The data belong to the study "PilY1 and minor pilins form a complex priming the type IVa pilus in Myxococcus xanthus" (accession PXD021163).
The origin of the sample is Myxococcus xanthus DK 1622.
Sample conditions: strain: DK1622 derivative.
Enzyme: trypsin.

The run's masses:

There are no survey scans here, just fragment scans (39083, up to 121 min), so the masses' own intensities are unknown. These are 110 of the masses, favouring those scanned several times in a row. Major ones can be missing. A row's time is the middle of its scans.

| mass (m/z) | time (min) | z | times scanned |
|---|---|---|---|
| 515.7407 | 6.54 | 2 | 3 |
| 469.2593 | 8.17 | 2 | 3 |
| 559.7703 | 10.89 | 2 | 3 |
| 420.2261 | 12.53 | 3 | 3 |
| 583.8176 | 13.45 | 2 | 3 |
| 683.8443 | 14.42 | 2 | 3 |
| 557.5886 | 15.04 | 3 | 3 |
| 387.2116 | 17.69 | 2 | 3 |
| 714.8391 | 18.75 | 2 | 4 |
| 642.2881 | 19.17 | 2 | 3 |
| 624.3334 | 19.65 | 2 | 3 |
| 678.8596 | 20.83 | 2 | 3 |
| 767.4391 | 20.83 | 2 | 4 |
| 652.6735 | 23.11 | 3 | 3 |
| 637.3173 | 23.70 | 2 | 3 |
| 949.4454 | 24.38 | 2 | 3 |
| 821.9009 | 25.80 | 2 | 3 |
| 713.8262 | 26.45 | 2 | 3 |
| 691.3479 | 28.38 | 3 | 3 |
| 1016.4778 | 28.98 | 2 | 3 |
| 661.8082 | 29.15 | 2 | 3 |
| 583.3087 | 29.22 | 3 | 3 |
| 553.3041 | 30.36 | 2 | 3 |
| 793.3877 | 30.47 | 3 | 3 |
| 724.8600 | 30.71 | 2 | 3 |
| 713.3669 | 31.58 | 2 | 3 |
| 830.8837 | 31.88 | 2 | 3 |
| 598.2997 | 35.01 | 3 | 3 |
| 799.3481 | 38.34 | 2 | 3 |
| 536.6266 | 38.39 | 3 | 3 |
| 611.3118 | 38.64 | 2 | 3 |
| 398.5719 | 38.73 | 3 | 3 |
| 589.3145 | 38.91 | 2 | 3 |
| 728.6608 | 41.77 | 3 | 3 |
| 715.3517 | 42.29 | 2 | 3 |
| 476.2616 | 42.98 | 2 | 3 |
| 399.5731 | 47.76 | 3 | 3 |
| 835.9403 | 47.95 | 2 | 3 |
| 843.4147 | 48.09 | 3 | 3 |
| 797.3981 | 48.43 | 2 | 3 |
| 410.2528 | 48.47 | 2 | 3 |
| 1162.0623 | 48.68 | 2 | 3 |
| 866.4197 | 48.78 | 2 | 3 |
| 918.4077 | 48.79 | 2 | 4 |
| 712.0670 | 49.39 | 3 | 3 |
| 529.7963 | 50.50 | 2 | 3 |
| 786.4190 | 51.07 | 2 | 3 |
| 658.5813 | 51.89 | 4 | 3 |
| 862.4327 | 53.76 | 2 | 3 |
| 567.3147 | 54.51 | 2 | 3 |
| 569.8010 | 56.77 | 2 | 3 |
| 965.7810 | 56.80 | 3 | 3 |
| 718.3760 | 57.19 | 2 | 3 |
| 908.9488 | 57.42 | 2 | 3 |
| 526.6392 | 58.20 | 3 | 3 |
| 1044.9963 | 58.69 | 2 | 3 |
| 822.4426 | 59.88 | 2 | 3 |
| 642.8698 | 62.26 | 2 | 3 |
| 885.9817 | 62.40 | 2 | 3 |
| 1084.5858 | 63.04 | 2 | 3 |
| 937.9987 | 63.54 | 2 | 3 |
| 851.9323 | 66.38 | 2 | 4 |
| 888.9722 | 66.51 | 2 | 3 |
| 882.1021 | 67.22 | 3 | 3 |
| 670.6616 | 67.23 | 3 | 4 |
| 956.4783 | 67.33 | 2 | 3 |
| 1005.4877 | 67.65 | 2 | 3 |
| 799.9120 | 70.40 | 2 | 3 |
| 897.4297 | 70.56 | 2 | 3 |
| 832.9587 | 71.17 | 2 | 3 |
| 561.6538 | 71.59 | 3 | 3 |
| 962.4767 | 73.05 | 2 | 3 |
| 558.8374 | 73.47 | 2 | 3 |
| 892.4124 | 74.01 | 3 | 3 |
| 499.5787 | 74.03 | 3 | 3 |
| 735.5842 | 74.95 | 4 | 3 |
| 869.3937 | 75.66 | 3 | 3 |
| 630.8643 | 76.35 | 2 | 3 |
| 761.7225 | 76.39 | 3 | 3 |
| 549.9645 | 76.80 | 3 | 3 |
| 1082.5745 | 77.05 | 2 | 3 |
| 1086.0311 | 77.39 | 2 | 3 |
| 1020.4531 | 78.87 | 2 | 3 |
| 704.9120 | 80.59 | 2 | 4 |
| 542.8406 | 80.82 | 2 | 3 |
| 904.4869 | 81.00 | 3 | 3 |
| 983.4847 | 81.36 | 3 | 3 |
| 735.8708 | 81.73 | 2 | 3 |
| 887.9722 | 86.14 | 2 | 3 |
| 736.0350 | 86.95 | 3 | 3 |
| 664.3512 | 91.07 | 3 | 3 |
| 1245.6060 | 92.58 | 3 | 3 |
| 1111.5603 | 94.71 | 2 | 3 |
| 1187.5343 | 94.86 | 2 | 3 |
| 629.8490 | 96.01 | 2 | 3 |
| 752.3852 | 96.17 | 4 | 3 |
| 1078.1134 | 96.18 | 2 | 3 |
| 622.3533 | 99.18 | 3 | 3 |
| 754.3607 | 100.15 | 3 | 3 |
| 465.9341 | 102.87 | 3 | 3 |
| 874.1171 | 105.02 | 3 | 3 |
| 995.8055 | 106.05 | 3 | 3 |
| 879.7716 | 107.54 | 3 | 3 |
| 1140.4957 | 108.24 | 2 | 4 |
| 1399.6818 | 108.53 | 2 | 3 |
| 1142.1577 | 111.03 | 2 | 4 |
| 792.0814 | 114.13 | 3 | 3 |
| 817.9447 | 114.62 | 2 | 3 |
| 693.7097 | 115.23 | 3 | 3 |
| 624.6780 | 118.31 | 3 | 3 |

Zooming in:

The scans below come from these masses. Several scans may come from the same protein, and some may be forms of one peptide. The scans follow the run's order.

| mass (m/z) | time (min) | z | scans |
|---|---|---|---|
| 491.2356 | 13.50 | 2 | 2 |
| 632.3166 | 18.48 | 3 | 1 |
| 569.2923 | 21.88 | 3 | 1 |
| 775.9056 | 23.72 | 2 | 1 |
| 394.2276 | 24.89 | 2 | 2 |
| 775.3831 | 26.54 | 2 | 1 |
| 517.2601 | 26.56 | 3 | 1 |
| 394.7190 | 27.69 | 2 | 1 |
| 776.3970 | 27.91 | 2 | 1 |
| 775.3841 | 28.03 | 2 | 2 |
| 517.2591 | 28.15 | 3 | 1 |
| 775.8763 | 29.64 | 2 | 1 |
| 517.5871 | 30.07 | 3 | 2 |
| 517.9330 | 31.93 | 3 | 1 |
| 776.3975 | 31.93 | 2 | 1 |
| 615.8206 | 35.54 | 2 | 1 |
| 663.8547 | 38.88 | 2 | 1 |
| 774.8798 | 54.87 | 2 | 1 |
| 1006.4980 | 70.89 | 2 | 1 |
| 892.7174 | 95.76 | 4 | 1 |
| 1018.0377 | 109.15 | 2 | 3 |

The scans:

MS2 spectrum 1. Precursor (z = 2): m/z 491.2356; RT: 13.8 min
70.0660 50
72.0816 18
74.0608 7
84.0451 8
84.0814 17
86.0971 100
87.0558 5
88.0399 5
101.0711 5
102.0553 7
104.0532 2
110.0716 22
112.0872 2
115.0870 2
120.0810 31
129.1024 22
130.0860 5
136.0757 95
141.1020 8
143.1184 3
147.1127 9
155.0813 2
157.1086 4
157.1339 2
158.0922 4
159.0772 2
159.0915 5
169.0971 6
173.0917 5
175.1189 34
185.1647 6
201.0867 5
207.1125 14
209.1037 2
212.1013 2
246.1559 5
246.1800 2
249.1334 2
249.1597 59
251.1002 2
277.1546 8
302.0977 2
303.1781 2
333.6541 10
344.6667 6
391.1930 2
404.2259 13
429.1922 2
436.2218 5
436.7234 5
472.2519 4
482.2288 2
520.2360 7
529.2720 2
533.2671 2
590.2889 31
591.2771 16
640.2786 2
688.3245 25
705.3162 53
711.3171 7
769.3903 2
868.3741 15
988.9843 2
Likeliest peptide: LYDGETAGR
How sure: confident
Explained peaks:
m/z 74.0608: T immonium
m/z 84.0451: E-18 immonium
m/z 86.0971: L/I immonium
m/z 88.0399: D immonium
m/z 102.0553: E immonium
m/z 112.0872: R-17 immonium
m/z 136.0757: Y immonium
m/z 155.0813: internal-TA-18
m/z 157.1086: y1-18
m/z 158.0922: y1-17
m/z 173.0917: internal-TA
m/z 175.1189: y1
m/z 249.1597: a2
m/z 277.1546: b2
m/z 302.0977: internal-DGE
m/z 303.1781: y3
m/z 404.2259: y4
m/z 482.2288: p-18^2+
m/z 533.2671: y5
m/z 590.2889: y6
m/z 705.3162: y7
m/z 868.3741: y8

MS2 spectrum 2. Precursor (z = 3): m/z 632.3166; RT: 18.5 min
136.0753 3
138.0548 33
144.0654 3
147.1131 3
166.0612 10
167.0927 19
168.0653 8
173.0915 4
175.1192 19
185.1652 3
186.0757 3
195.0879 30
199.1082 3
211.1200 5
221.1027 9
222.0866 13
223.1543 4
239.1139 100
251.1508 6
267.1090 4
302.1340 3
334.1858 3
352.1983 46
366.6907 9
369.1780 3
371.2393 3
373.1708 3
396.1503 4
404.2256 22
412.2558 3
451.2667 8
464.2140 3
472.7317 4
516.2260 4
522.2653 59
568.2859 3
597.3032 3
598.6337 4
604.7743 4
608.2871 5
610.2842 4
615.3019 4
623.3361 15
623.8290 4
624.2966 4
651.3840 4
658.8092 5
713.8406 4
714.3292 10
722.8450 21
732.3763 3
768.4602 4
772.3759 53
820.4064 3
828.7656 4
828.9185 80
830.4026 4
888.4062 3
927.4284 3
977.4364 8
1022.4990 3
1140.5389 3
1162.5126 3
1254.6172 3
Likeliest peptide: THLVQTGDVPDRGDQTR
How sure: confident
Explained peaks:
m/z 175.1192: y1
m/z 211.1200: a2
m/z 221.1027: b2-18
m/z 223.1543: internal-HL-28
m/z 239.1139: b2
m/z 251.1508: internal-HL
m/z 334.1858: b3-18
m/z 352.1983: b3
m/z 366.6907: y6^2+
m/z 369.1780: internal-GDVP
m/z 373.1708: internal-TGDV
m/z 404.2256: y3
m/z 451.2667: b4
m/z 464.2140: y8-17^2+
m/z 472.7317: y8^2+
m/z 522.2653: y9^2+
m/z 598.6337: y16^3+
m/z 608.2871: y11^2+
m/z 658.8092: y12^2+
m/z 713.8406: y13-18^2+
m/z 714.3292: y13-17^2+
m/z 722.8450: y13^2+
m/z 732.3763: y6
m/z 772.3759: y14^2+
m/z 820.4064: y15-17^2+
m/z 828.9185: y15^2+
m/z 927.4284: y8-17
m/z 1140.5389: y10-18

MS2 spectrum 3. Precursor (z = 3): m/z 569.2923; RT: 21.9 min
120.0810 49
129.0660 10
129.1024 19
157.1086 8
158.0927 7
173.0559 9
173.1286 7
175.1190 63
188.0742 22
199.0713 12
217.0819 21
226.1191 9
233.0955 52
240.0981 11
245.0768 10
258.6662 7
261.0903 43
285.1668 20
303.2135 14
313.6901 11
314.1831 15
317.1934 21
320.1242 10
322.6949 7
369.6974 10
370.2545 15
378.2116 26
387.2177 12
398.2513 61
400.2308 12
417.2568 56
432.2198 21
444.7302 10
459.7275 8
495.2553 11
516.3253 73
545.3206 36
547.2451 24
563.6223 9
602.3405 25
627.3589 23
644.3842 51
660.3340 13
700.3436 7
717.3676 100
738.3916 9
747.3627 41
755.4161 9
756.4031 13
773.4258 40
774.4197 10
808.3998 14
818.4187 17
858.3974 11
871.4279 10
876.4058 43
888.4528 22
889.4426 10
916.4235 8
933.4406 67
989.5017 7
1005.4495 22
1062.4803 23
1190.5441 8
Likeliest peptide: RQLFGDTDEQVNKR
How sure: confident
Explained peaks:
m/z 120.0810: F immonium
m/z 157.1086: y1-18
m/z 158.0927: y1-17
m/z 173.0559: internal-GD
m/z 175.1190: y1
m/z 199.0713: internal-DT-18
m/z 217.0819: internal-DT
m/z 245.0768: internal-DE
m/z 258.6662: y4^2+
m/z 285.1668: b2
m/z 303.2135: y2
m/z 314.1831: y5-17^2+
m/z 320.1242: internal-FGD
m/z 322.6949: y5^2+
m/z 370.2545: a3
m/z 378.2116: y6-18^2+
m/z 387.2177: y6^2+
m/z 398.2513: b3
m/z 400.2308: y3-17
m/z 417.2568: y3
m/z 444.7302: y7^2+
m/z 495.2553: y8^2+
m/z 516.3253: y4
m/z 545.3206: b4
m/z 563.6223: p-17^3+
m/z 602.3405: b5
m/z 627.3589: y5-17
m/z 644.3842: y5
m/z 700.3436: b6-17
m/z 717.3676: b6
m/z 755.4161: y6-18
m/z 756.4031: y6-17
m/z 773.4258: y6
m/z 818.4187: b7
m/z 871.4279: y7-17
m/z 888.4528: y7
m/z 916.4235: b8-17
m/z 933.4406: b8
m/z 989.5017: y8
m/z 1062.4803: b9
m/z 1190.5441: b10

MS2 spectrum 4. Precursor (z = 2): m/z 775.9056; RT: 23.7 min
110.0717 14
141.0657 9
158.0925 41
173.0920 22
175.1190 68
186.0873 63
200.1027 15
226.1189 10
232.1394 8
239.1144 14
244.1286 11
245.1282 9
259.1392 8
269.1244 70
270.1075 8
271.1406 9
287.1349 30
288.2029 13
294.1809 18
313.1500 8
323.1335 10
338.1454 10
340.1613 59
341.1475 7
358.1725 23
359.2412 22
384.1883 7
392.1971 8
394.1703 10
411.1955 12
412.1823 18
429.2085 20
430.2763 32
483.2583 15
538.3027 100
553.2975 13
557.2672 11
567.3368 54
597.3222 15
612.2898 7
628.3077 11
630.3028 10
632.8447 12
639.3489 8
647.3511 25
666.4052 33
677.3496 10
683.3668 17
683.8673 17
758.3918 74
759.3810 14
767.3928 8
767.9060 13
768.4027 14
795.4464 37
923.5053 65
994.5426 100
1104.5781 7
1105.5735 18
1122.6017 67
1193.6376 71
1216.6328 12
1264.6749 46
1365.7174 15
Likeliest peptide: NATAAQAQEVHAAIR
How sure: confident
Explained peaks:
m/z 110.0717: H immonium
m/z 158.0925: a2
m/z 173.0920: internal-AT
m/z 175.1190: y1
m/z 186.0873: b2
m/z 200.1027: internal-AQ
m/z 226.1189: internal-ATA-18
m/z 244.1286: internal-ATA
m/z 259.1392: a3
m/z 269.1244: b3-18
m/z 270.1075: b3-17
m/z 271.1406: internal-AAQ
m/z 287.1349: b3
m/z 288.2029: y2
m/z 340.1613: b4-18
m/z 341.1475: b4-17
m/z 358.1725: b4
m/z 359.2412: y3
m/z 411.1955: b5-18
m/z 412.1823: b5-17
m/z 429.2085: b5
m/z 430.2763: y4
m/z 557.2672: b6
m/z 567.3368: y5
m/z 597.3222: y11^2+
m/z 628.3077: b7
m/z 632.8447: y12^2+
m/z 666.4052: y6
m/z 683.3668: y13^2+
m/z 683.8673: y13^2+ 13C
m/z 767.3928: p-17^2+
m/z 795.4464: y7
m/z 923.5053: y8
m/z 994.5426: y9
m/z 1105.5735: y10-17
m/z 1122.6017: y10
m/z 1193.6376: y11
m/z 1264.6749: y12
m/z 1365.7174: y13

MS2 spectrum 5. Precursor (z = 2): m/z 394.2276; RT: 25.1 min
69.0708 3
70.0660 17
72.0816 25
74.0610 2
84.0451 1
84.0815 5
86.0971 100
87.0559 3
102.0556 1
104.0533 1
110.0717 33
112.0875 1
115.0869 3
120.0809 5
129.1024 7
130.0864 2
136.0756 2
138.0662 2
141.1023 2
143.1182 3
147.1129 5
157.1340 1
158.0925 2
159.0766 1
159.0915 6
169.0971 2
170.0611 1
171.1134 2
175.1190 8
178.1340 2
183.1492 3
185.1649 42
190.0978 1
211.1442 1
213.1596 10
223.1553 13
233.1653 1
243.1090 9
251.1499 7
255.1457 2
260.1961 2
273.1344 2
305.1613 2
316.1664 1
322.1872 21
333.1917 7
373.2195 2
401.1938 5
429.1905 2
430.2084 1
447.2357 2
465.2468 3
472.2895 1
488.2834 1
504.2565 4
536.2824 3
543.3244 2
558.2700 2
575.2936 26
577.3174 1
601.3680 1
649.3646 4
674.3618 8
Likeliest peptide: IVAGNWK
How sure: confident
Explained peaks:
m/z 72.0816: V immonium
m/z 84.0815: K-17 immonium
m/z 86.0971: L/I immonium
m/z 87.0559: N immonium
m/z 129.1024: y1-18
m/z 130.0864: y1-17
m/z 143.1182: internal-VA-28
m/z 147.1129: y1
m/z 159.0915: W immonium
m/z 171.1134: internal-VA
m/z 185.1649: a2
m/z 213.1596: b2
m/z 243.1090: internal-AGN
m/z 316.1664: y2-17
m/z 333.1917: y2
m/z 429.1905: internal-AGNW
m/z 430.2084: y3-17
m/z 447.2357: y3
m/z 504.2565: y4
m/z 558.2700: y5-17
m/z 575.2936: y5
m/z 674.3618: y6

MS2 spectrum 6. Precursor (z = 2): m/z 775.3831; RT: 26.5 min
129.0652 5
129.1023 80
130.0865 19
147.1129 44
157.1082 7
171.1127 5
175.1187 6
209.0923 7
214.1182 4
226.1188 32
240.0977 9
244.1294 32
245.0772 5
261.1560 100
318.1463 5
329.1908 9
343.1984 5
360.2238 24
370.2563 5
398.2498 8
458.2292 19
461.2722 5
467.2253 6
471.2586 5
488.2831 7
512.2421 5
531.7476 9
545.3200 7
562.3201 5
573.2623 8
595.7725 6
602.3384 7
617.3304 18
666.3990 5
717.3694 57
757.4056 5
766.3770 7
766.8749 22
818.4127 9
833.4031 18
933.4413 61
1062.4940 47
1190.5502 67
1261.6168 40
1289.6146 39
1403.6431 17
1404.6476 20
Against scan 3, this peptide measures about 156.10 Da lighter. Recurring here: that scan's b3, b4, b5, b6, b7, b8, b9 and b10. Shifted by that mass: that scan's y2 to 147.1129 (y1 here), y3 to 261.1560 (y2 here), y4 to 360.2238 (y3 here), y5 to 488.2831 (y4 here), y6 to 617.3304 (y5 here).
Likeliest peptide: RQLFGDTDEQVNK
How sure: confident
Explained peaks:
m/z 129.1023: y1-18
m/z 130.0865: y1-17
m/z 147.1129: y1
m/z 214.1182: internal-VN
m/z 244.1294: y2-17
m/z 245.0772: internal-DE
m/z 261.1560: y2
m/z 343.1984: y3-17
m/z 360.2238: y3
m/z 370.2563: a3
m/z 398.2498: b3
m/z 467.2253: b8^2+
m/z 471.2586: y4-17
m/z 488.2831: y4
m/z 531.7476: b9^2+
m/z 545.3200: b4
m/z 595.7725: b10^2+
m/z 602.3384: b5
m/z 617.3304: y5
m/z 717.3694: b6
m/z 766.3770: p-18^2+
m/z 766.8749: p-17^2+
m/z 818.4127: b7
m/z 833.4031: y7
m/z 933.4413: b8
m/z 1062.4940: b9
m/z 1190.5502: b10
m/z 1261.6168: a11
m/z 1289.6146: b11
m/z 1403.6431: b12
m/z 1404.6476: b12 13C

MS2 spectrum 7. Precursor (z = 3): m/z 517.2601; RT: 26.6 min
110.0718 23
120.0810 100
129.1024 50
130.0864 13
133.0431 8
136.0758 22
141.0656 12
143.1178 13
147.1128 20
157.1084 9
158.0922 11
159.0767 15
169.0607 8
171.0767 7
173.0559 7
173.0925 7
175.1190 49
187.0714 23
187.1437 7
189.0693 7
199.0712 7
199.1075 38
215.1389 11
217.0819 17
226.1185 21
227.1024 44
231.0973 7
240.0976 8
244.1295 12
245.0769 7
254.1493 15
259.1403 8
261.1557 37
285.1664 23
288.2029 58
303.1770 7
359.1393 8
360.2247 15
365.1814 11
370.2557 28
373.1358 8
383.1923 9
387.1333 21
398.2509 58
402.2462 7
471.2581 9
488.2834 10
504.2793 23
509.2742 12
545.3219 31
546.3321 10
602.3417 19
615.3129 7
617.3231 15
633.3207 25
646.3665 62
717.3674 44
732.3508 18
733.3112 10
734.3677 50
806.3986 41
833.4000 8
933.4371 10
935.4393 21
Same neutral mass as scan 6, in a different charge state and at about the same time. Shared peaks include scan 6's b6, b8, y1, y2, y3, y4, y5 and y7.
Likeliest peptide: RQLFGDTDEQVNK
How sure: confident
Explained peaks:
m/z 120.0810: F immonium
m/z 129.1024: y1-18
m/z 130.0864: y1-17
m/z 147.1128: y1
m/z 244.1295: y2-17
m/z 261.1557: y2
m/z 285.1664: b2
m/z 360.2247: y3
m/z 370.2557: a3
m/z 373.1358: internal-DEQ
m/z 398.2509: b3
m/z 471.2581: y4-17
m/z 488.2834: y4
m/z 545.3219: b4
m/z 602.3417: b5
m/z 617.3231: y5
m/z 717.3674: b6
m/z 732.3508: y6
m/z 833.4000: y7
m/z 933.4371: b8

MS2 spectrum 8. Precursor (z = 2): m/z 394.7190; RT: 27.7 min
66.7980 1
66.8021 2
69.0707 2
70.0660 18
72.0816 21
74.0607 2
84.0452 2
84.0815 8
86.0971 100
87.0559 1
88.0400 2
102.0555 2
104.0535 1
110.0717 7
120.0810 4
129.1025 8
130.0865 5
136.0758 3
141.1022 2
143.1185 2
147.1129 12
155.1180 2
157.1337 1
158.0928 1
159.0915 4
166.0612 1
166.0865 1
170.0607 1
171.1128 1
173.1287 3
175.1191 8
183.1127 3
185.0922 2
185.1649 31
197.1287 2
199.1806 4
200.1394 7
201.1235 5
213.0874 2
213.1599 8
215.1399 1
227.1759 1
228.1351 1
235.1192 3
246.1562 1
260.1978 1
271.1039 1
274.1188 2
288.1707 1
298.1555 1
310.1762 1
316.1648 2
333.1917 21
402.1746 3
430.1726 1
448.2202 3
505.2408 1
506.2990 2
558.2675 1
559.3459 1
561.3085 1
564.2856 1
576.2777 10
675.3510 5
Against scan 5, the neutral mass is about 0.98 Da heavier. Recurring here: scan 5's b2, y1 and y2. Moved by the same mass: that scan's y3 to 448.2202, y4 to 505.2408, y5 to 576.2777, y6 to 675.3510.
Likeliest peptide: IVAGN(deam)WK
How sure: confident
Explained peaks:
m/z 72.0816: V immonium
m/z 84.0815: K-17 immonium
m/z 86.0971: L/I immonium
m/z 129.1025: y1-18
m/z 130.0865: y1-17
m/z 143.1185: internal-VA-28
m/z 147.1129: y1
m/z 159.0915: W immonium
m/z 171.1128: internal-VA
m/z 185.1649: a2
m/z 213.1599: b2
m/z 228.1351: internal-VAG
m/z 316.1648: y2-17
m/z 333.1917: y2
m/z 430.1726: internal-AGN(deam)W
m/z 448.2202: y3
m/z 505.2408: y4
m/z 576.2777: y5
m/z 675.3510: y6

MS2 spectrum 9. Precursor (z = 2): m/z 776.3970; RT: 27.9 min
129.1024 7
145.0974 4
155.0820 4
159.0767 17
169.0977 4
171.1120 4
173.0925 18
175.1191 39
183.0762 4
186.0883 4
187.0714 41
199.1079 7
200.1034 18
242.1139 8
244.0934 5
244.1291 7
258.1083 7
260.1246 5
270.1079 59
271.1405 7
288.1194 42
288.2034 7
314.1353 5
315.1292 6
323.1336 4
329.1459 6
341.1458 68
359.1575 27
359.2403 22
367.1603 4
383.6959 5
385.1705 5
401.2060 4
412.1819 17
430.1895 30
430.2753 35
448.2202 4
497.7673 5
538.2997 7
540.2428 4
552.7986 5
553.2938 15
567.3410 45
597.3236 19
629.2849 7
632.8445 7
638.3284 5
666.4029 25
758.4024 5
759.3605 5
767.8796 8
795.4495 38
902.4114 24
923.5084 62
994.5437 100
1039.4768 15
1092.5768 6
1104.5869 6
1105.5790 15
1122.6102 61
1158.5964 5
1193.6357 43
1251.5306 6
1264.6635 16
Compared with scan 4, the neutral mass is about 0.98 Da heavier. The peaks in common include that scan's y7, y8, y9, y10, y11, y11^2+, y12 and y12^2+. Shifted by that mass: that scan's b2 to 187.0714, b3 to 288.1194, b4 to 359.1575, b5 to 430.1895, b7 to 629.2849.
Likeliest peptide: N(deam)ATAAQAQEVHAAIR
How sure: confident
Explained peaks:
m/z 145.0974: internal-AT-28
m/z 155.0820: internal-AT-18
m/z 159.0767: a2
m/z 173.0925: internal-AT
m/z 175.1191: y1
m/z 187.0714: b2
m/z 200.1034: internal-AQ
m/z 244.1291: internal-ATA
m/z 258.1083: internal-QE
m/z 260.1246: a3
m/z 270.1079: b3-18
m/z 271.1405: internal-AAQ
m/z 288.1194: b3
m/z 288.2034: y2
m/z 329.1459: internal-AQE
m/z 341.1458: b4-18
m/z 359.1575: b4
m/z 359.2403: y3
m/z 412.1819: b5-18
m/z 430.1895: b5
m/z 430.2753: y4
m/z 497.7673: y9^2+
m/z 540.2428: b6-18
m/z 552.7986: y10-18^2+
m/z 553.2938: y10-17^2+
m/z 567.3410: y5
m/z 597.3236: y11^2+
m/z 629.2849: b7
m/z 632.8445: y12^2+
m/z 666.4029: y6
m/z 767.8796: p-17^2+
m/z 795.4495: y7
m/z 923.5084: y8
m/z 994.5437: y9
m/z 1104.5869: y10-18
m/z 1105.5790: y10-17
m/z 1122.6102: y10
m/z 1193.6357: y11
m/z 1264.6635: y12

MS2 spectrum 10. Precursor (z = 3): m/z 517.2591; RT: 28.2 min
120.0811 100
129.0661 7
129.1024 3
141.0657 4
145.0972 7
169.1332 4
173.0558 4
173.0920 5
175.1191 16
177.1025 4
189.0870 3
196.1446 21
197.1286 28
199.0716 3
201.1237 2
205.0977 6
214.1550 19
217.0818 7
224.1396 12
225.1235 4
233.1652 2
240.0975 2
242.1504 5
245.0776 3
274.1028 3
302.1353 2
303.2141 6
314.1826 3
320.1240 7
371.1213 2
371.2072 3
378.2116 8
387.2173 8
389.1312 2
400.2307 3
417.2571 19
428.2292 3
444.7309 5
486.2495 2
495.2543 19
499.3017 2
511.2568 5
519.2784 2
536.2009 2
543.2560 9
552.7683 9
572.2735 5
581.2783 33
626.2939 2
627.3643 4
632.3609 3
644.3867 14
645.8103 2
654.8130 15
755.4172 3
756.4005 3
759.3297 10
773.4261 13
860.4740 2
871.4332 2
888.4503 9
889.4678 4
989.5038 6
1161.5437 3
Compared with scan 3, this peptide measures about 156.10 Da lighter. Recurring here: that scan's y3, y5, y6, y6^2+, y7, y7^2+, y8 and y8^2+. Moved by the same mass: scan 3's b3 to 242.1504 (b2 here).
Likeliest peptide: QLFGDTDEQVNKR
How sure: confident
Explained peaks:
m/z 120.0811: F immonium
m/z 173.0558: internal-GD
m/z 175.1191: y1
m/z 177.1025: internal-FG-28
m/z 189.0870: internal-DT-28
m/z 199.0716: internal-DT-18
m/z 205.0977: internal-FG
m/z 214.1550: a2
m/z 217.0818: internal-DT
m/z 224.1396: b2-18
m/z 225.1235: b2-17
m/z 242.1504: b2
m/z 245.0776: internal-DE
m/z 274.1028: internal-GDT
m/z 303.2141: y2
m/z 314.1826: y5-17^2+
m/z 320.1240: internal-FGD
m/z 371.2072: b3-18
m/z 378.2116: y6-18^2+
m/z 387.2173: y6^2+
m/z 389.1312: internal-GDTD
m/z 400.2307: y3-17
m/z 417.2571: y3
m/z 428.2292: b4-18
m/z 444.7309: y7^2+
m/z 486.2495: y8-18^2+
m/z 495.2543: y8^2+
m/z 499.3017: y4-17
m/z 511.2568: p-18^3+
m/z 543.2560: b5-18
m/z 552.7683: y9^2+
m/z 572.2735: y10-18^2+
m/z 581.2783: y10^2+
m/z 644.3867: y5
m/z 645.8103: y11-18^2+
m/z 654.8130: y11^2+
m/z 755.4172: y6-18
m/z 756.4005: y6-17
m/z 759.3297: b7-18
m/z 773.4261: y6
m/z 871.4332: y7-17
m/z 888.4503: y7
m/z 989.5038: y8
m/z 1161.5437: y10

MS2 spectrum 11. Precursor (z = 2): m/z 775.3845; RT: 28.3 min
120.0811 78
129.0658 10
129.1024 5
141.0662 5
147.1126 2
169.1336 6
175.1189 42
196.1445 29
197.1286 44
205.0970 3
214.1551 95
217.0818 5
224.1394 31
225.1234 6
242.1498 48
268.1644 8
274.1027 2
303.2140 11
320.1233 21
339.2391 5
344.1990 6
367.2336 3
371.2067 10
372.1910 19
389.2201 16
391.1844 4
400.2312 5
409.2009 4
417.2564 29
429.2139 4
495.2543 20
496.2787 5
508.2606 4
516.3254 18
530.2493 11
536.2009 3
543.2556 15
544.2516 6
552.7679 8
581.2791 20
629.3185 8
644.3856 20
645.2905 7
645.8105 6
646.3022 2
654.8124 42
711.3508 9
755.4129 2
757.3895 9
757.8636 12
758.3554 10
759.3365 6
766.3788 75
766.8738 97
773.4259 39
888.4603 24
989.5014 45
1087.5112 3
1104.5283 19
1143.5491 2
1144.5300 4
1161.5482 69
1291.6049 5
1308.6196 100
The same neutral mass as scan 10, in a different charge state and at about the same time. Recurring here: scan 10's y6, y7, y8, y8^2+, y9^2+, y10, y10^2+ and y11^2+.
Likeliest peptide: QLFGDTDEQVNKR
How sure: confident
Explained peaks:
m/z 120.0811: F immonium
m/z 175.1189: y1
m/z 205.0970: internal-FG
m/z 214.1551: a2
m/z 217.0818: internal-DT
m/z 224.1394: b2-18
m/z 225.1234: b2-17
m/z 242.1498: b2
m/z 274.1027: internal-GDT
m/z 303.2140: y2
m/z 320.1233: internal-FGD
m/z 371.2067: b3-18
m/z 372.1910: b3-17
m/z 389.2201: b3
m/z 400.2312: y3-17
m/z 417.2564: y3
m/z 429.2139: b4-17
m/z 495.2543: y8^2+
m/z 516.3254: y4
m/z 543.2556: b5-18
m/z 544.2516: y9-17^2+
m/z 552.7679: y9^2+
m/z 581.2791: y10^2+
m/z 644.3856: y5
m/z 645.2905: b6-17
m/z 645.8105: y11-18^2+
m/z 646.3022: y11-17^2+
m/z 654.8124: y11^2+
m/z 711.3508: y12^2+
m/z 755.4129: y6-18
m/z 759.3365: b7-18
m/z 766.3788: p-18^2+
m/z 766.8738: p-17^2+
m/z 773.4259: y6
m/z 888.4603: y7
m/z 989.5014: y8
m/z 1087.5112: y9-17
m/z 1104.5283: y9
m/z 1143.5491: y10-18
m/z 1144.5300: y10-17
m/z 1161.5482: y10
m/z 1308.6196: y11

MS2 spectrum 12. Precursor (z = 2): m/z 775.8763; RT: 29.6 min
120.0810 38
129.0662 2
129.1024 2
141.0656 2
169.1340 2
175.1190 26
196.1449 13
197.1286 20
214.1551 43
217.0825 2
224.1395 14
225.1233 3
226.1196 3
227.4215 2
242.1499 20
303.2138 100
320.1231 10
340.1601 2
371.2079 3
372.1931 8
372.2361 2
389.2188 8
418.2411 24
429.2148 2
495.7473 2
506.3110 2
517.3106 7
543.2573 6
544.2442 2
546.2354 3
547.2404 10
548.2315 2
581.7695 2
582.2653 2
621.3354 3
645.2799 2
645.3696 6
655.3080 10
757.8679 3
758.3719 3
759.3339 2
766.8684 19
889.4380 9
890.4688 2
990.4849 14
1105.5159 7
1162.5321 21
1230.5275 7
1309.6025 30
Against scan 10, the neutral mass is about 0.98 Da heavier. Shared peaks include that scan's b2, y1 and y2. Shifted by that mass, divided by the ion's charge: that scan's y3 to 418.2411, y5 to 645.3696, y7 to 889.4380, y8 to 990.4849, y8^2+ to 495.7473.
Likeliest peptide: QLFGDTDEQVN(deam)KR
How sure: confident
Explained peaks:
m/z 120.0810: F immonium
m/z 175.1190: y1
m/z 214.1551: a2
m/z 217.0825: internal-DT
m/z 224.1395: b2-18
m/z 225.1233: b2-17
m/z 242.1499: b2
m/z 303.2138: y2
m/z 320.1231: internal-FGD
m/z 371.2079: b3-18
m/z 372.1931: b3-17
m/z 389.2188: b3
m/z 418.2411: y3
m/z 429.2148: b4-17
m/z 495.7473: y8^2+
m/z 517.3106: y4
m/z 543.2573: b5-18
m/z 544.2442: b5-17
m/z 581.7695: y10^2+
m/z 645.3696: y5
m/z 655.3080: y11^2+
m/z 759.3339: b7-18
m/z 766.8684: p-18^2+
m/z 889.4380: y7
m/z 990.4849: y8
m/z 1105.5159: y9
m/z 1162.5321: y10
m/z 1230.5275: b11-18
m/z 1309.6025: y11

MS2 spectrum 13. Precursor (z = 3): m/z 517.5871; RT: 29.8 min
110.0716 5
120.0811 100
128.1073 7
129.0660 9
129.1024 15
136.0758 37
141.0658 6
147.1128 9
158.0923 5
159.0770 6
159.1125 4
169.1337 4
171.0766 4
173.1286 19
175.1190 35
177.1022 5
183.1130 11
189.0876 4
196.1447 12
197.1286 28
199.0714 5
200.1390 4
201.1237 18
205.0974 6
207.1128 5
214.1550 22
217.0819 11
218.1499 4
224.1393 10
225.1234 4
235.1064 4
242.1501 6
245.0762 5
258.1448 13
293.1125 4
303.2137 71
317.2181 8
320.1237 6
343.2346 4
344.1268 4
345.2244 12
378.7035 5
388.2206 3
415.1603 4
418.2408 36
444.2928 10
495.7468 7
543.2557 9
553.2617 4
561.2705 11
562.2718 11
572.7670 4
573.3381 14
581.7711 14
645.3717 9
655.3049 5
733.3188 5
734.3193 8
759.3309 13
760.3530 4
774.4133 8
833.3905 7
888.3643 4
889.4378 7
The same neutral mass as scan 12, at another charge and at about the same time. Shared peaks include scan 12's y1, y2, y3, y5, y7, y8^2+, y10^2+ and y11^2+.
Likeliest peptide: QLFGDTDEQVN(deam)KR
How sure: confident
Explained peaks:
m/z 120.0811: F immonium
m/z 158.0923: y1-17
m/z 175.1190: y1
m/z 177.1022: internal-FG-28
m/z 189.0876: internal-DT-28
m/z 199.0714: internal-DT-18
m/z 205.0974: internal-FG
m/z 214.1550: a2
m/z 217.0819: internal-DT
m/z 224.1393: b2-18
m/z 225.1234: b2-17
m/z 242.1501: b2
m/z 245.0762: internal-DE
m/z 303.2137: y2
m/z 320.1237: internal-FGD
m/z 378.7035: y6-18^2+
m/z 418.2408: y3
m/z 495.7468: y8^2+
m/z 543.2557: b5-18
m/z 553.2617: y9^2+
m/z 561.2705: b5
m/z 572.7670: y10-18^2+
m/z 581.7711: y10^2+
m/z 645.3717: y5
m/z 655.3049: y11^2+
m/z 759.3309: b7-18
m/z 774.4133: y6
m/z 889.4378: y7

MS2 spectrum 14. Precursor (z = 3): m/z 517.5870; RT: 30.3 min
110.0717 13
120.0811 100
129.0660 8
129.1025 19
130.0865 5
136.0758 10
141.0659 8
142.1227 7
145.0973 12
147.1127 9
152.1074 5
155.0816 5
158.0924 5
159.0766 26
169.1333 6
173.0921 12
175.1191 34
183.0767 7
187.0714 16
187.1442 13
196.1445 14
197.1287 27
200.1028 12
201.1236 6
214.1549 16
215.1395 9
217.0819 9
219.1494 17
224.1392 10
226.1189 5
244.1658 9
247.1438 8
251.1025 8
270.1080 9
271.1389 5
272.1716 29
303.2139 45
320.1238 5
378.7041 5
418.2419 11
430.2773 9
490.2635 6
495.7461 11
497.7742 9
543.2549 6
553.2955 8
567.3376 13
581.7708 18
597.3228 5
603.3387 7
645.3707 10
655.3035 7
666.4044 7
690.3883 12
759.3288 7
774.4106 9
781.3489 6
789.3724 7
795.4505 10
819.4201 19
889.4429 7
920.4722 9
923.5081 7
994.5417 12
The same precursor as scan 13. Shared peaks include scan 13's y2, y3, y5, y6, y7, y8^2+, y10^2+ and y11^2+.
Likeliest peptide: QLFGDTDEQVN(deam)KR
How sure: confident
Explained peaks:
m/z 120.0811: F immonium
m/z 158.0924: y1-17
m/z 175.1191: y1
m/z 214.1549: a2
m/z 224.1392: b2-18
m/z 303.2139: y2
m/z 320.1238: internal-FGD
m/z 378.7041: y6-18^2+
m/z 418.2419: y3
m/z 495.7461: y8^2+
m/z 543.2549: b5-18
m/z 581.7708: y10^2+
m/z 645.3707: y5
m/z 655.3035: y11^2+
m/z 759.3288: b7-18
m/z 774.4106: y6
m/z 889.4429: y7

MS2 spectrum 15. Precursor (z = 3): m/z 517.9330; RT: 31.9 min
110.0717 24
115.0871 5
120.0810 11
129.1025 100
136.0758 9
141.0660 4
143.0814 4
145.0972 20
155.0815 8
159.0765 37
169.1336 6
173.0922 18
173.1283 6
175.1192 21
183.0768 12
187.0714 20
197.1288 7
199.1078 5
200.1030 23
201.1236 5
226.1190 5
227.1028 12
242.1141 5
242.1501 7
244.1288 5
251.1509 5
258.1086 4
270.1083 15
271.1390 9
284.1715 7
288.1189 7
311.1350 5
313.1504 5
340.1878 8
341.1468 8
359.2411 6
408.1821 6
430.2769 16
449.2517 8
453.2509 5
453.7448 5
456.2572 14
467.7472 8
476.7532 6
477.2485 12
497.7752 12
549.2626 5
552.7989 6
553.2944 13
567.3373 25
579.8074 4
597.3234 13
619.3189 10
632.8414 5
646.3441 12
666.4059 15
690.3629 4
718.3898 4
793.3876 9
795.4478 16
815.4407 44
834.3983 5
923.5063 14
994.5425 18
The same neutral mass as scan 9, at another charge, but 4 min later. Recurring here: scan 9's y5, y6, y7, y8, y9, y9^2+, y11^2+ and y12^2+.
Likeliest peptide: N(deam)ATAAQAQEVHAAIR
How sure: confident
Explained peaks:
m/z 110.0717: H immonium
m/z 115.0871: internal-AA-28
m/z 143.0814: internal-AA
m/z 145.0972: internal-AT-28
m/z 155.0815: internal-AT-18
m/z 159.0765: a2
m/z 173.0922: internal-AT
m/z 175.1192: y1
m/z 187.0714: b2
m/z 200.1030: internal-AQ
m/z 226.1190: internal-ATA-18
m/z 244.1288: internal-ATA
m/z 258.1086: internal-QE
m/z 270.1083: b3-18
m/z 271.1390: internal-AAQ
m/z 284.1715: y5^2+
m/z 288.1189: b3
m/z 341.1468: b4-18
m/z 359.2411: y3
m/z 430.2769: y4
m/z 453.2509: y8-18^2+
m/z 453.7448: y8-17^2+
m/z 497.7752: y9^2+
m/z 552.7989: y10-18^2+
m/z 553.2944: y10-17^2+
m/z 567.3373: y5
m/z 597.3234: y11^2+
m/z 632.8414: y12^2+
m/z 666.4059: y6
m/z 795.4478: y7
m/z 923.5063: y8
m/z 994.5425: y9

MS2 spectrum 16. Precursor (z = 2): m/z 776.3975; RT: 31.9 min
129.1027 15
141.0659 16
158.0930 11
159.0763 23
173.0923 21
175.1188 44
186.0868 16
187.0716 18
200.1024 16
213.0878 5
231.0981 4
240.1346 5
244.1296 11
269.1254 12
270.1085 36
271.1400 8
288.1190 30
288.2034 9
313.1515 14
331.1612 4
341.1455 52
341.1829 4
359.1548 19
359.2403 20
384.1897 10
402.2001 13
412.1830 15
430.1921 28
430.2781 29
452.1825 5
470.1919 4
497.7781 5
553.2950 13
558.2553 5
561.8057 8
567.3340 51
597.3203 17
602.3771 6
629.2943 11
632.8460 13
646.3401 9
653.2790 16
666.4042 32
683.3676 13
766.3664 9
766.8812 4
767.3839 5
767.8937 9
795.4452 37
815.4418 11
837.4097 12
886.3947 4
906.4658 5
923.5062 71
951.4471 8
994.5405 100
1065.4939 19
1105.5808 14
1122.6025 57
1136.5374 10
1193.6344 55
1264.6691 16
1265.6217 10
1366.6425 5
The same precursor as scan 9, but 4 min later. Shared peaks include that scan's y8, y9, y9^2+, y10, y11, y11^2+, y12 and y12^2+.
Likeliest peptide: N(deam)ATAAQAQEVHAAIR
How sure: confident
Explained peaks:
m/z 158.0930: y1-17
m/z 159.0763: a2
m/z 173.0923: internal-AT
m/z 175.1188: y1
m/z 187.0716: b2
m/z 200.1024: internal-AQ
m/z 244.1296: internal-ATA
m/z 270.1085: b3-18
m/z 271.1400: internal-AAQ
m/z 288.1190: b3
m/z 288.2034: y2
m/z 331.1612: a4
m/z 341.1455: b4-18
m/z 359.1548: b4
m/z 359.2403: y3
m/z 402.2001: a5
m/z 412.1830: b5-18
m/z 430.1921: b5
m/z 430.2781: y4
m/z 497.7781: y9^2+
m/z 553.2950: y10-17^2+
m/z 558.2553: b6
m/z 561.8057: y10^2+
m/z 567.3340: y5
m/z 597.3203: y11^2+
m/z 629.2943: b7
m/z 632.8460: y12^2+
m/z 666.4042: y6
m/z 683.3676: y13^2+
m/z 767.3839: p-18^2+
m/z 767.8937: p-17^2+
m/z 795.4452: y7
m/z 886.3947: b9
m/z 906.4658: y8-17
m/z 923.5062: y8
m/z 994.5405: y9
m/z 1105.5808: y10-17
m/z 1122.6025: y10
m/z 1193.6344: y11
m/z 1264.6691: y12

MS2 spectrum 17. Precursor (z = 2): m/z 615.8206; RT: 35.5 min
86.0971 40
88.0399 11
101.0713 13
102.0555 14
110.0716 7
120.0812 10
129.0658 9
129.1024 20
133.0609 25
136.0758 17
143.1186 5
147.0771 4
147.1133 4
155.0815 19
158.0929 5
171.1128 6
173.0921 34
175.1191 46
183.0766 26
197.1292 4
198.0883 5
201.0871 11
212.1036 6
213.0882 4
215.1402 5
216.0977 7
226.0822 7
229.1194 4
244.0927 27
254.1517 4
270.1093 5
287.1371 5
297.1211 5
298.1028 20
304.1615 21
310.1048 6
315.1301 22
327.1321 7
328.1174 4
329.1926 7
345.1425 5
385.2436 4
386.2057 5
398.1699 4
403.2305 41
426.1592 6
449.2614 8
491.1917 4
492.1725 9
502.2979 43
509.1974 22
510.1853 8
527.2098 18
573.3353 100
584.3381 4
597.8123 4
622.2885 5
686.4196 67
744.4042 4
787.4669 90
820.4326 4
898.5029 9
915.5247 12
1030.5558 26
Likeliest peptide: EAN(deam)QTLAVVER
How sure: probable
Could also be: EANQ(deam)TLAVVER [unlikely]
Positional isomers that this scan does not fully resolve.
Explained peaks (top candidate):
m/z 86.0971: L/I immonium
m/z 101.0713: Q immonium
m/z 102.0555: a1
m/z 143.1186: internal-AV-28
m/z 158.0929: y1-17
m/z 171.1128: internal-AV
m/z 173.0921: a2
m/z 175.1191: y1
m/z 183.0766: b2-18
m/z 197.1292: internal-TL-18
m/z 201.0871: b2
m/z 215.1402: internal-TL
m/z 216.0977: internal-N(deam)Q-28
m/z 229.1194: internal-VE
m/z 244.0927: internal-N(deam)Q
m/z 287.1371: y2-17
m/z 298.1028: b3-18
m/z 304.1615: y2
m/z 315.1301: internal-AN(deam)Q
m/z 327.1321: internal-N(deam)QT-18
m/z 345.1425: internal-N(deam)QT
m/z 385.2436: internal-TLAV
m/z 386.2057: y3-17
m/z 403.2305: y3
m/z 426.1592: b4-18
m/z 449.2614: y8-18^2+
m/z 502.2979: y4
m/z 527.2098: b5-18
m/z 573.3353: y5
m/z 686.4196: y6
m/z 787.4669: y7
m/z 898.5029: y8-17
m/z 915.5247: y8
m/z 1030.5558: y9

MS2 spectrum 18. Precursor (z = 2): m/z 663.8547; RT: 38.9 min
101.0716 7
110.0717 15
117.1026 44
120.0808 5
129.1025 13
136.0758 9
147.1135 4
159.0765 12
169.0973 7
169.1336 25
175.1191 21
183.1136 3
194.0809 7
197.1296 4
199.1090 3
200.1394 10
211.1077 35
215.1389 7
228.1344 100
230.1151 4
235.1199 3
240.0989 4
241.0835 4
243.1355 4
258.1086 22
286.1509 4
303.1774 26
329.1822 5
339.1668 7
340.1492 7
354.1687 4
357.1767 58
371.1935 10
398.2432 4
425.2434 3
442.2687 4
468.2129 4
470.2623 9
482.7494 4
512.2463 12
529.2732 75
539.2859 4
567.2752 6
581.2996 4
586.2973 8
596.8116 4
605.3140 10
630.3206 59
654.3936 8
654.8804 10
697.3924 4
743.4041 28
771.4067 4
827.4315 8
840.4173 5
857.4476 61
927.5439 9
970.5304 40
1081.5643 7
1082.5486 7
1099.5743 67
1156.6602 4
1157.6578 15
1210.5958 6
Likeliest peptide: VQELNLTPEQR
How sure: confident
Explained peaks:
m/z 101.0716: Q immonium
m/z 175.1191: y1
m/z 197.1296: internal-LT-18
m/z 199.1090: internal-TP
m/z 200.1394: a2
m/z 211.1077: b2-17
m/z 215.1389: internal-LT
m/z 228.1344: b2
m/z 230.1151: internal-QE-28
m/z 240.0989: internal-QE-18
m/z 243.1355: internal-EL
m/z 258.1086: internal-QE
m/z 286.1509: y2-17
m/z 303.1774: y2
m/z 329.1822: a3
m/z 339.1668: b3-18
m/z 340.1492: b3-17
m/z 357.1767: b3
m/z 371.1935: internal-QEL
m/z 442.2687: a4
m/z 470.2623: b4
m/z 512.2463: y4-17
m/z 529.2732: y4
m/z 567.2752: b5-17
m/z 605.3140: y10-18^2+
m/z 630.3206: y5
m/z 697.3924: b6
m/z 743.4041: y6
m/z 840.4173: y7-17
m/z 857.4476: y7
m/z 970.5304: y8
m/z 1081.5643: y9-18
m/z 1082.5486: y9-17
m/z 1099.5743: y9
m/z 1210.5958: y10-17

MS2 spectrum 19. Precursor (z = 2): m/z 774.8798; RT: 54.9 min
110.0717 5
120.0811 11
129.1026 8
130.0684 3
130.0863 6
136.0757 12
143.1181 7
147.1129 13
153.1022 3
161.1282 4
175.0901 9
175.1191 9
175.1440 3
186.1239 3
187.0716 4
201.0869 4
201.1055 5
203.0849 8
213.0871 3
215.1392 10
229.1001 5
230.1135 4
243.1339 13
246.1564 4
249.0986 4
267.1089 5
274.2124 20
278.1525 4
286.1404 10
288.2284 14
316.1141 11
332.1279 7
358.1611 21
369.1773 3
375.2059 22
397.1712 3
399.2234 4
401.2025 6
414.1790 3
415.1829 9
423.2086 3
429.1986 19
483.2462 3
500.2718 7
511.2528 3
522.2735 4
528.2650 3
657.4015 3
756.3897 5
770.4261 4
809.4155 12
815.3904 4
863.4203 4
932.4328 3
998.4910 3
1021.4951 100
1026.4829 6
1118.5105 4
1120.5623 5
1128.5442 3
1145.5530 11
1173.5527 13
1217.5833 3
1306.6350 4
Likeliest peptide: LEDAVPDTFTGVER
How sure: probable
Explained peaks:
m/z 120.0811: F immonium
m/z 175.1191: y1
m/z 215.1392: a2
m/z 243.1339: b2
m/z 286.1404: internal-DAV
m/z 316.1141: internal-EDA
m/z 358.1611: b3
m/z 401.2025: a4
m/z 415.1829: internal-EDAV
m/z 429.1986: b4
m/z 500.2718: a5
m/z 511.2528: y9^2+
m/z 528.2650: b5
m/z 809.4155: y7
m/z 1021.4951: y9
m/z 1120.5623: y10
m/z 1306.6350: y12

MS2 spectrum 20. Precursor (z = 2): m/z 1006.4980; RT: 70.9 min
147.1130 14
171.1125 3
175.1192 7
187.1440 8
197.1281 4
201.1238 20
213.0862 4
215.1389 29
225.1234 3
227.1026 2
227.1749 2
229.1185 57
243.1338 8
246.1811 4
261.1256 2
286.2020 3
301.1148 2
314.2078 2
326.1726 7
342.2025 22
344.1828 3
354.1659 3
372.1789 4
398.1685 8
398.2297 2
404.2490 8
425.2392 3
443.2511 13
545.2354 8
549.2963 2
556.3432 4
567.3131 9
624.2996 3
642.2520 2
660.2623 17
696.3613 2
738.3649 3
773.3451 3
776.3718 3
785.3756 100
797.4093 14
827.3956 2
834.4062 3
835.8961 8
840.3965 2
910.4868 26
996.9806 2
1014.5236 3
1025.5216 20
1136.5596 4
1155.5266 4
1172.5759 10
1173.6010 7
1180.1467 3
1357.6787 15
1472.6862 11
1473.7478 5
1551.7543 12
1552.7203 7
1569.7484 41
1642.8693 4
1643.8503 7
Likeliest peptide: no confident match
A peptide near this m/z would explain some peaks: VELTPNGQFNITEYGTVK, 2+, precursor 1005.51. Ions: y1 147.1130, b2 229.1185, y2 246.1811, b3 342.2025, y4 404.2490, b4 443.2511, y5 567.3131, y6 696.3613, y7 797.4093, y8 910.4868

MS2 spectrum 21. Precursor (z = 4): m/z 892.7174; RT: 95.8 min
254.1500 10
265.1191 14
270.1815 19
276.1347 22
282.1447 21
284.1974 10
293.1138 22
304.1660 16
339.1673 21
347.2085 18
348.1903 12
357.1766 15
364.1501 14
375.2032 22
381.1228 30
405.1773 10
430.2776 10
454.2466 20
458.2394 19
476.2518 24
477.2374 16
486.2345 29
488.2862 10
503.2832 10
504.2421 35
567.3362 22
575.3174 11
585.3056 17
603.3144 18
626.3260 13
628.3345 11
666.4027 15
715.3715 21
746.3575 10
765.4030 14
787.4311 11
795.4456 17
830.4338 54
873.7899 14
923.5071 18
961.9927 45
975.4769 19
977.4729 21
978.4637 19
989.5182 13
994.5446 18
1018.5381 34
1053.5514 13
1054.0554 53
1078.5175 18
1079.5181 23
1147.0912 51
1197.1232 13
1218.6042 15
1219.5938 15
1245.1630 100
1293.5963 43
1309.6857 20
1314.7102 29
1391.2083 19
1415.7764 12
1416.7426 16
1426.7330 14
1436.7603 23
Relative to scan 16, the neutral mass is about 2016.06 Da heavier. Shared peaks include scan 16's y4, y5, y6, y7, y8 and y9.
Likeliest peptide: EVAGFVLAYEPVWAIGTGRN(deam)ATAAQAQEVHAAIR
How sure: probable
Explained peaks:
m/z 265.1191: internal-YE-28
m/z 276.1347: internal-AGF
m/z 282.1447: b3-18
m/z 284.1974: internal-VLA
m/z 293.1138: internal-YE
m/z 304.1660: internal-GFV
m/z 339.1673: b4-18
m/z 348.1903: internal-LAY
m/z 357.1766: b4
m/z 364.1501: internal-AYE
m/z 375.2032: internal-VAGF
m/z 430.2776: y4
m/z 454.2466: internal-PVWA
m/z 476.2518: a5
m/z 477.2374: internal-LAYE
m/z 486.2345: b5-18
m/z 504.2421: b5
m/z 567.3362: y5
m/z 575.3174: a6
m/z 585.3056: b6-18
m/z 603.3144: b6
m/z 666.4027: y6
m/z 787.4311: b8
m/z 795.4456: y7
m/z 830.4338: y24^3+
m/z 923.5071: y8
m/z 961.9927: y19^2+
m/z 994.5446: y9
m/z 1018.5381: y20^2+
m/z 1054.0554: y21^2+
m/z 1147.0912: y22^2+
m/z 1245.1630: y24^2+
m/z 1309.6857: y25^2+
m/z 1391.2083: y26^2+
m/z 1426.7330: y27^2+
m/z 1436.7603: y14

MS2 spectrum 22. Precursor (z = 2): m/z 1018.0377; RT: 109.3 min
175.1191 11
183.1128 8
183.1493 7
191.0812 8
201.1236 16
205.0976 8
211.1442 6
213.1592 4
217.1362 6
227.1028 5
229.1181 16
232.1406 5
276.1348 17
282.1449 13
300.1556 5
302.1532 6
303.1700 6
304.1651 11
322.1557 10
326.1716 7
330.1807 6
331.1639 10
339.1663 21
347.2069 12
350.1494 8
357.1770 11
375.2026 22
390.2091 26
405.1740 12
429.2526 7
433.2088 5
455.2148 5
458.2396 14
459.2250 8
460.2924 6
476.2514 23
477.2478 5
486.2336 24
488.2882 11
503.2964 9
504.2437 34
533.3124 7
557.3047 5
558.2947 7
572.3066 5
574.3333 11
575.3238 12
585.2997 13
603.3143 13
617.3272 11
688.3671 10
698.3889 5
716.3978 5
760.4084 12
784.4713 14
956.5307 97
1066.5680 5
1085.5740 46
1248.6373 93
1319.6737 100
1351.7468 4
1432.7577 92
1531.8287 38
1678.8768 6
Compared with scan 21, the neutral mass is about 1532.78 Da lighter. Recurring here: that scan's b4, b5 and b6.
Likeliest peptide: EVAGFVLAYEPVWAIGTGR
How sure: confident
Explained peaks:
m/z 175.1191: y1
m/z 201.1236: a2
m/z 205.0976: internal-GF
m/z 213.1592: internal-VL
m/z 227.1028: internal-EP
m/z 229.1181: b2
m/z 232.1406: y2
m/z 276.1348: internal-AGF
m/z 282.1449: b3-18
m/z 300.1556: b3
m/z 304.1651: internal-GFV
m/z 326.1716: internal-EPV
m/z 339.1663: b4-18
m/z 357.1770: b4
m/z 375.2026: internal-VAGF
m/z 390.2091: y4
m/z 476.2514: a5
m/z 486.2336: b5-18
m/z 503.2964: y5
m/z 504.2437: b5
m/z 557.3047: y6-17
m/z 574.3333: y6
m/z 585.2997: b6-18
m/z 603.3143: b6
m/z 698.3889: b7-18
m/z 716.3978: b7
m/z 760.4084: y7
m/z 956.5307: y9
m/z 1085.5740: y10
m/z 1248.6373: y11
m/z 1319.6737: y12
m/z 1432.7577: y13
m/z 1531.8287: y14

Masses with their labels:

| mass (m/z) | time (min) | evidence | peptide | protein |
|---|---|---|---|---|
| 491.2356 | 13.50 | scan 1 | LYDGETAGR | tpiA |
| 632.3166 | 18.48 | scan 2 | THLVQTGDVPDRGDQTR | Metallophosphoesterase (Q1D163) |
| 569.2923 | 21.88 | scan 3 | RQLFGDTDEQVNKR | tpiA |
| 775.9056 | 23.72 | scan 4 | NATAAQAQEVHAAIR | tpiA |
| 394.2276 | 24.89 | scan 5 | IVAGNWK | tpiA |
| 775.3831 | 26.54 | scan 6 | RQLFGDTDEQVNK | tpiA |
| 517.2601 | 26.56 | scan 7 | RQLFGDTDEQVNK | tpiA |
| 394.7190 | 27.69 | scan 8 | IVAGN(deam)WK | tpiA |
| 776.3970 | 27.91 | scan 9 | N(deam)ATAAQAQEVHAAIR | tpiA |
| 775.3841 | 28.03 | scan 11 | QLFGDTDEQVNKR | tpiA |
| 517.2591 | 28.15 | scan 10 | QLFGDTDEQVNKR | tpiA |
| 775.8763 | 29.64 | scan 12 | QLFGDTDEQVN(deam)KR | tpiA |
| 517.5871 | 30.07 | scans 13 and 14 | QLFGDTDEQVN(deam)KR | tpiA |
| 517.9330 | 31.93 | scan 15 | N(deam)ATAAQAQEVHAAIR | tpiA |
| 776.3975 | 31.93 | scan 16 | N(deam)ATAAQAQEVHAAIR | tpiA |
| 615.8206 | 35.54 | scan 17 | EAN(deam)QTLAVVER (site uncertain) | tpiA |
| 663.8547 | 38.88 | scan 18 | VQELNLTPEQR | Membrane protein (Q1D376) |
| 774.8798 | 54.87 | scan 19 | LEDAVPDTFTGVER | Metallophosphoesterase (Q1D163) |
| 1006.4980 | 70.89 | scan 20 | unlabelled | - |
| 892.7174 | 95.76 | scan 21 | EVAGFVLAYEPVWAIGTGRN(deam)ATAAQAQEVHAAIR | tpiA |
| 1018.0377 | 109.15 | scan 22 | EVAGFVLAYEPVWAIGTGR | tpiA |

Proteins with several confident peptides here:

- Scans 1, 3, 4, 5, 6, 7, 8, 9, 10, 11, 12, 13, 14, 15, 16, 17, 21 and 22: 9 peptides of Triosephosphate isomerase (tpiA, Q1D8I9). These scans cover residues 9-15, 104-117, 140-150, 163-196 and 202-210 of its 256 residues.
- Scans 2 and 19: 2 peptides of Metallophosphoesterase (MXAN_5467, Q1D163). These scans cover residues 35-48 and 83-99 of its 339 residues.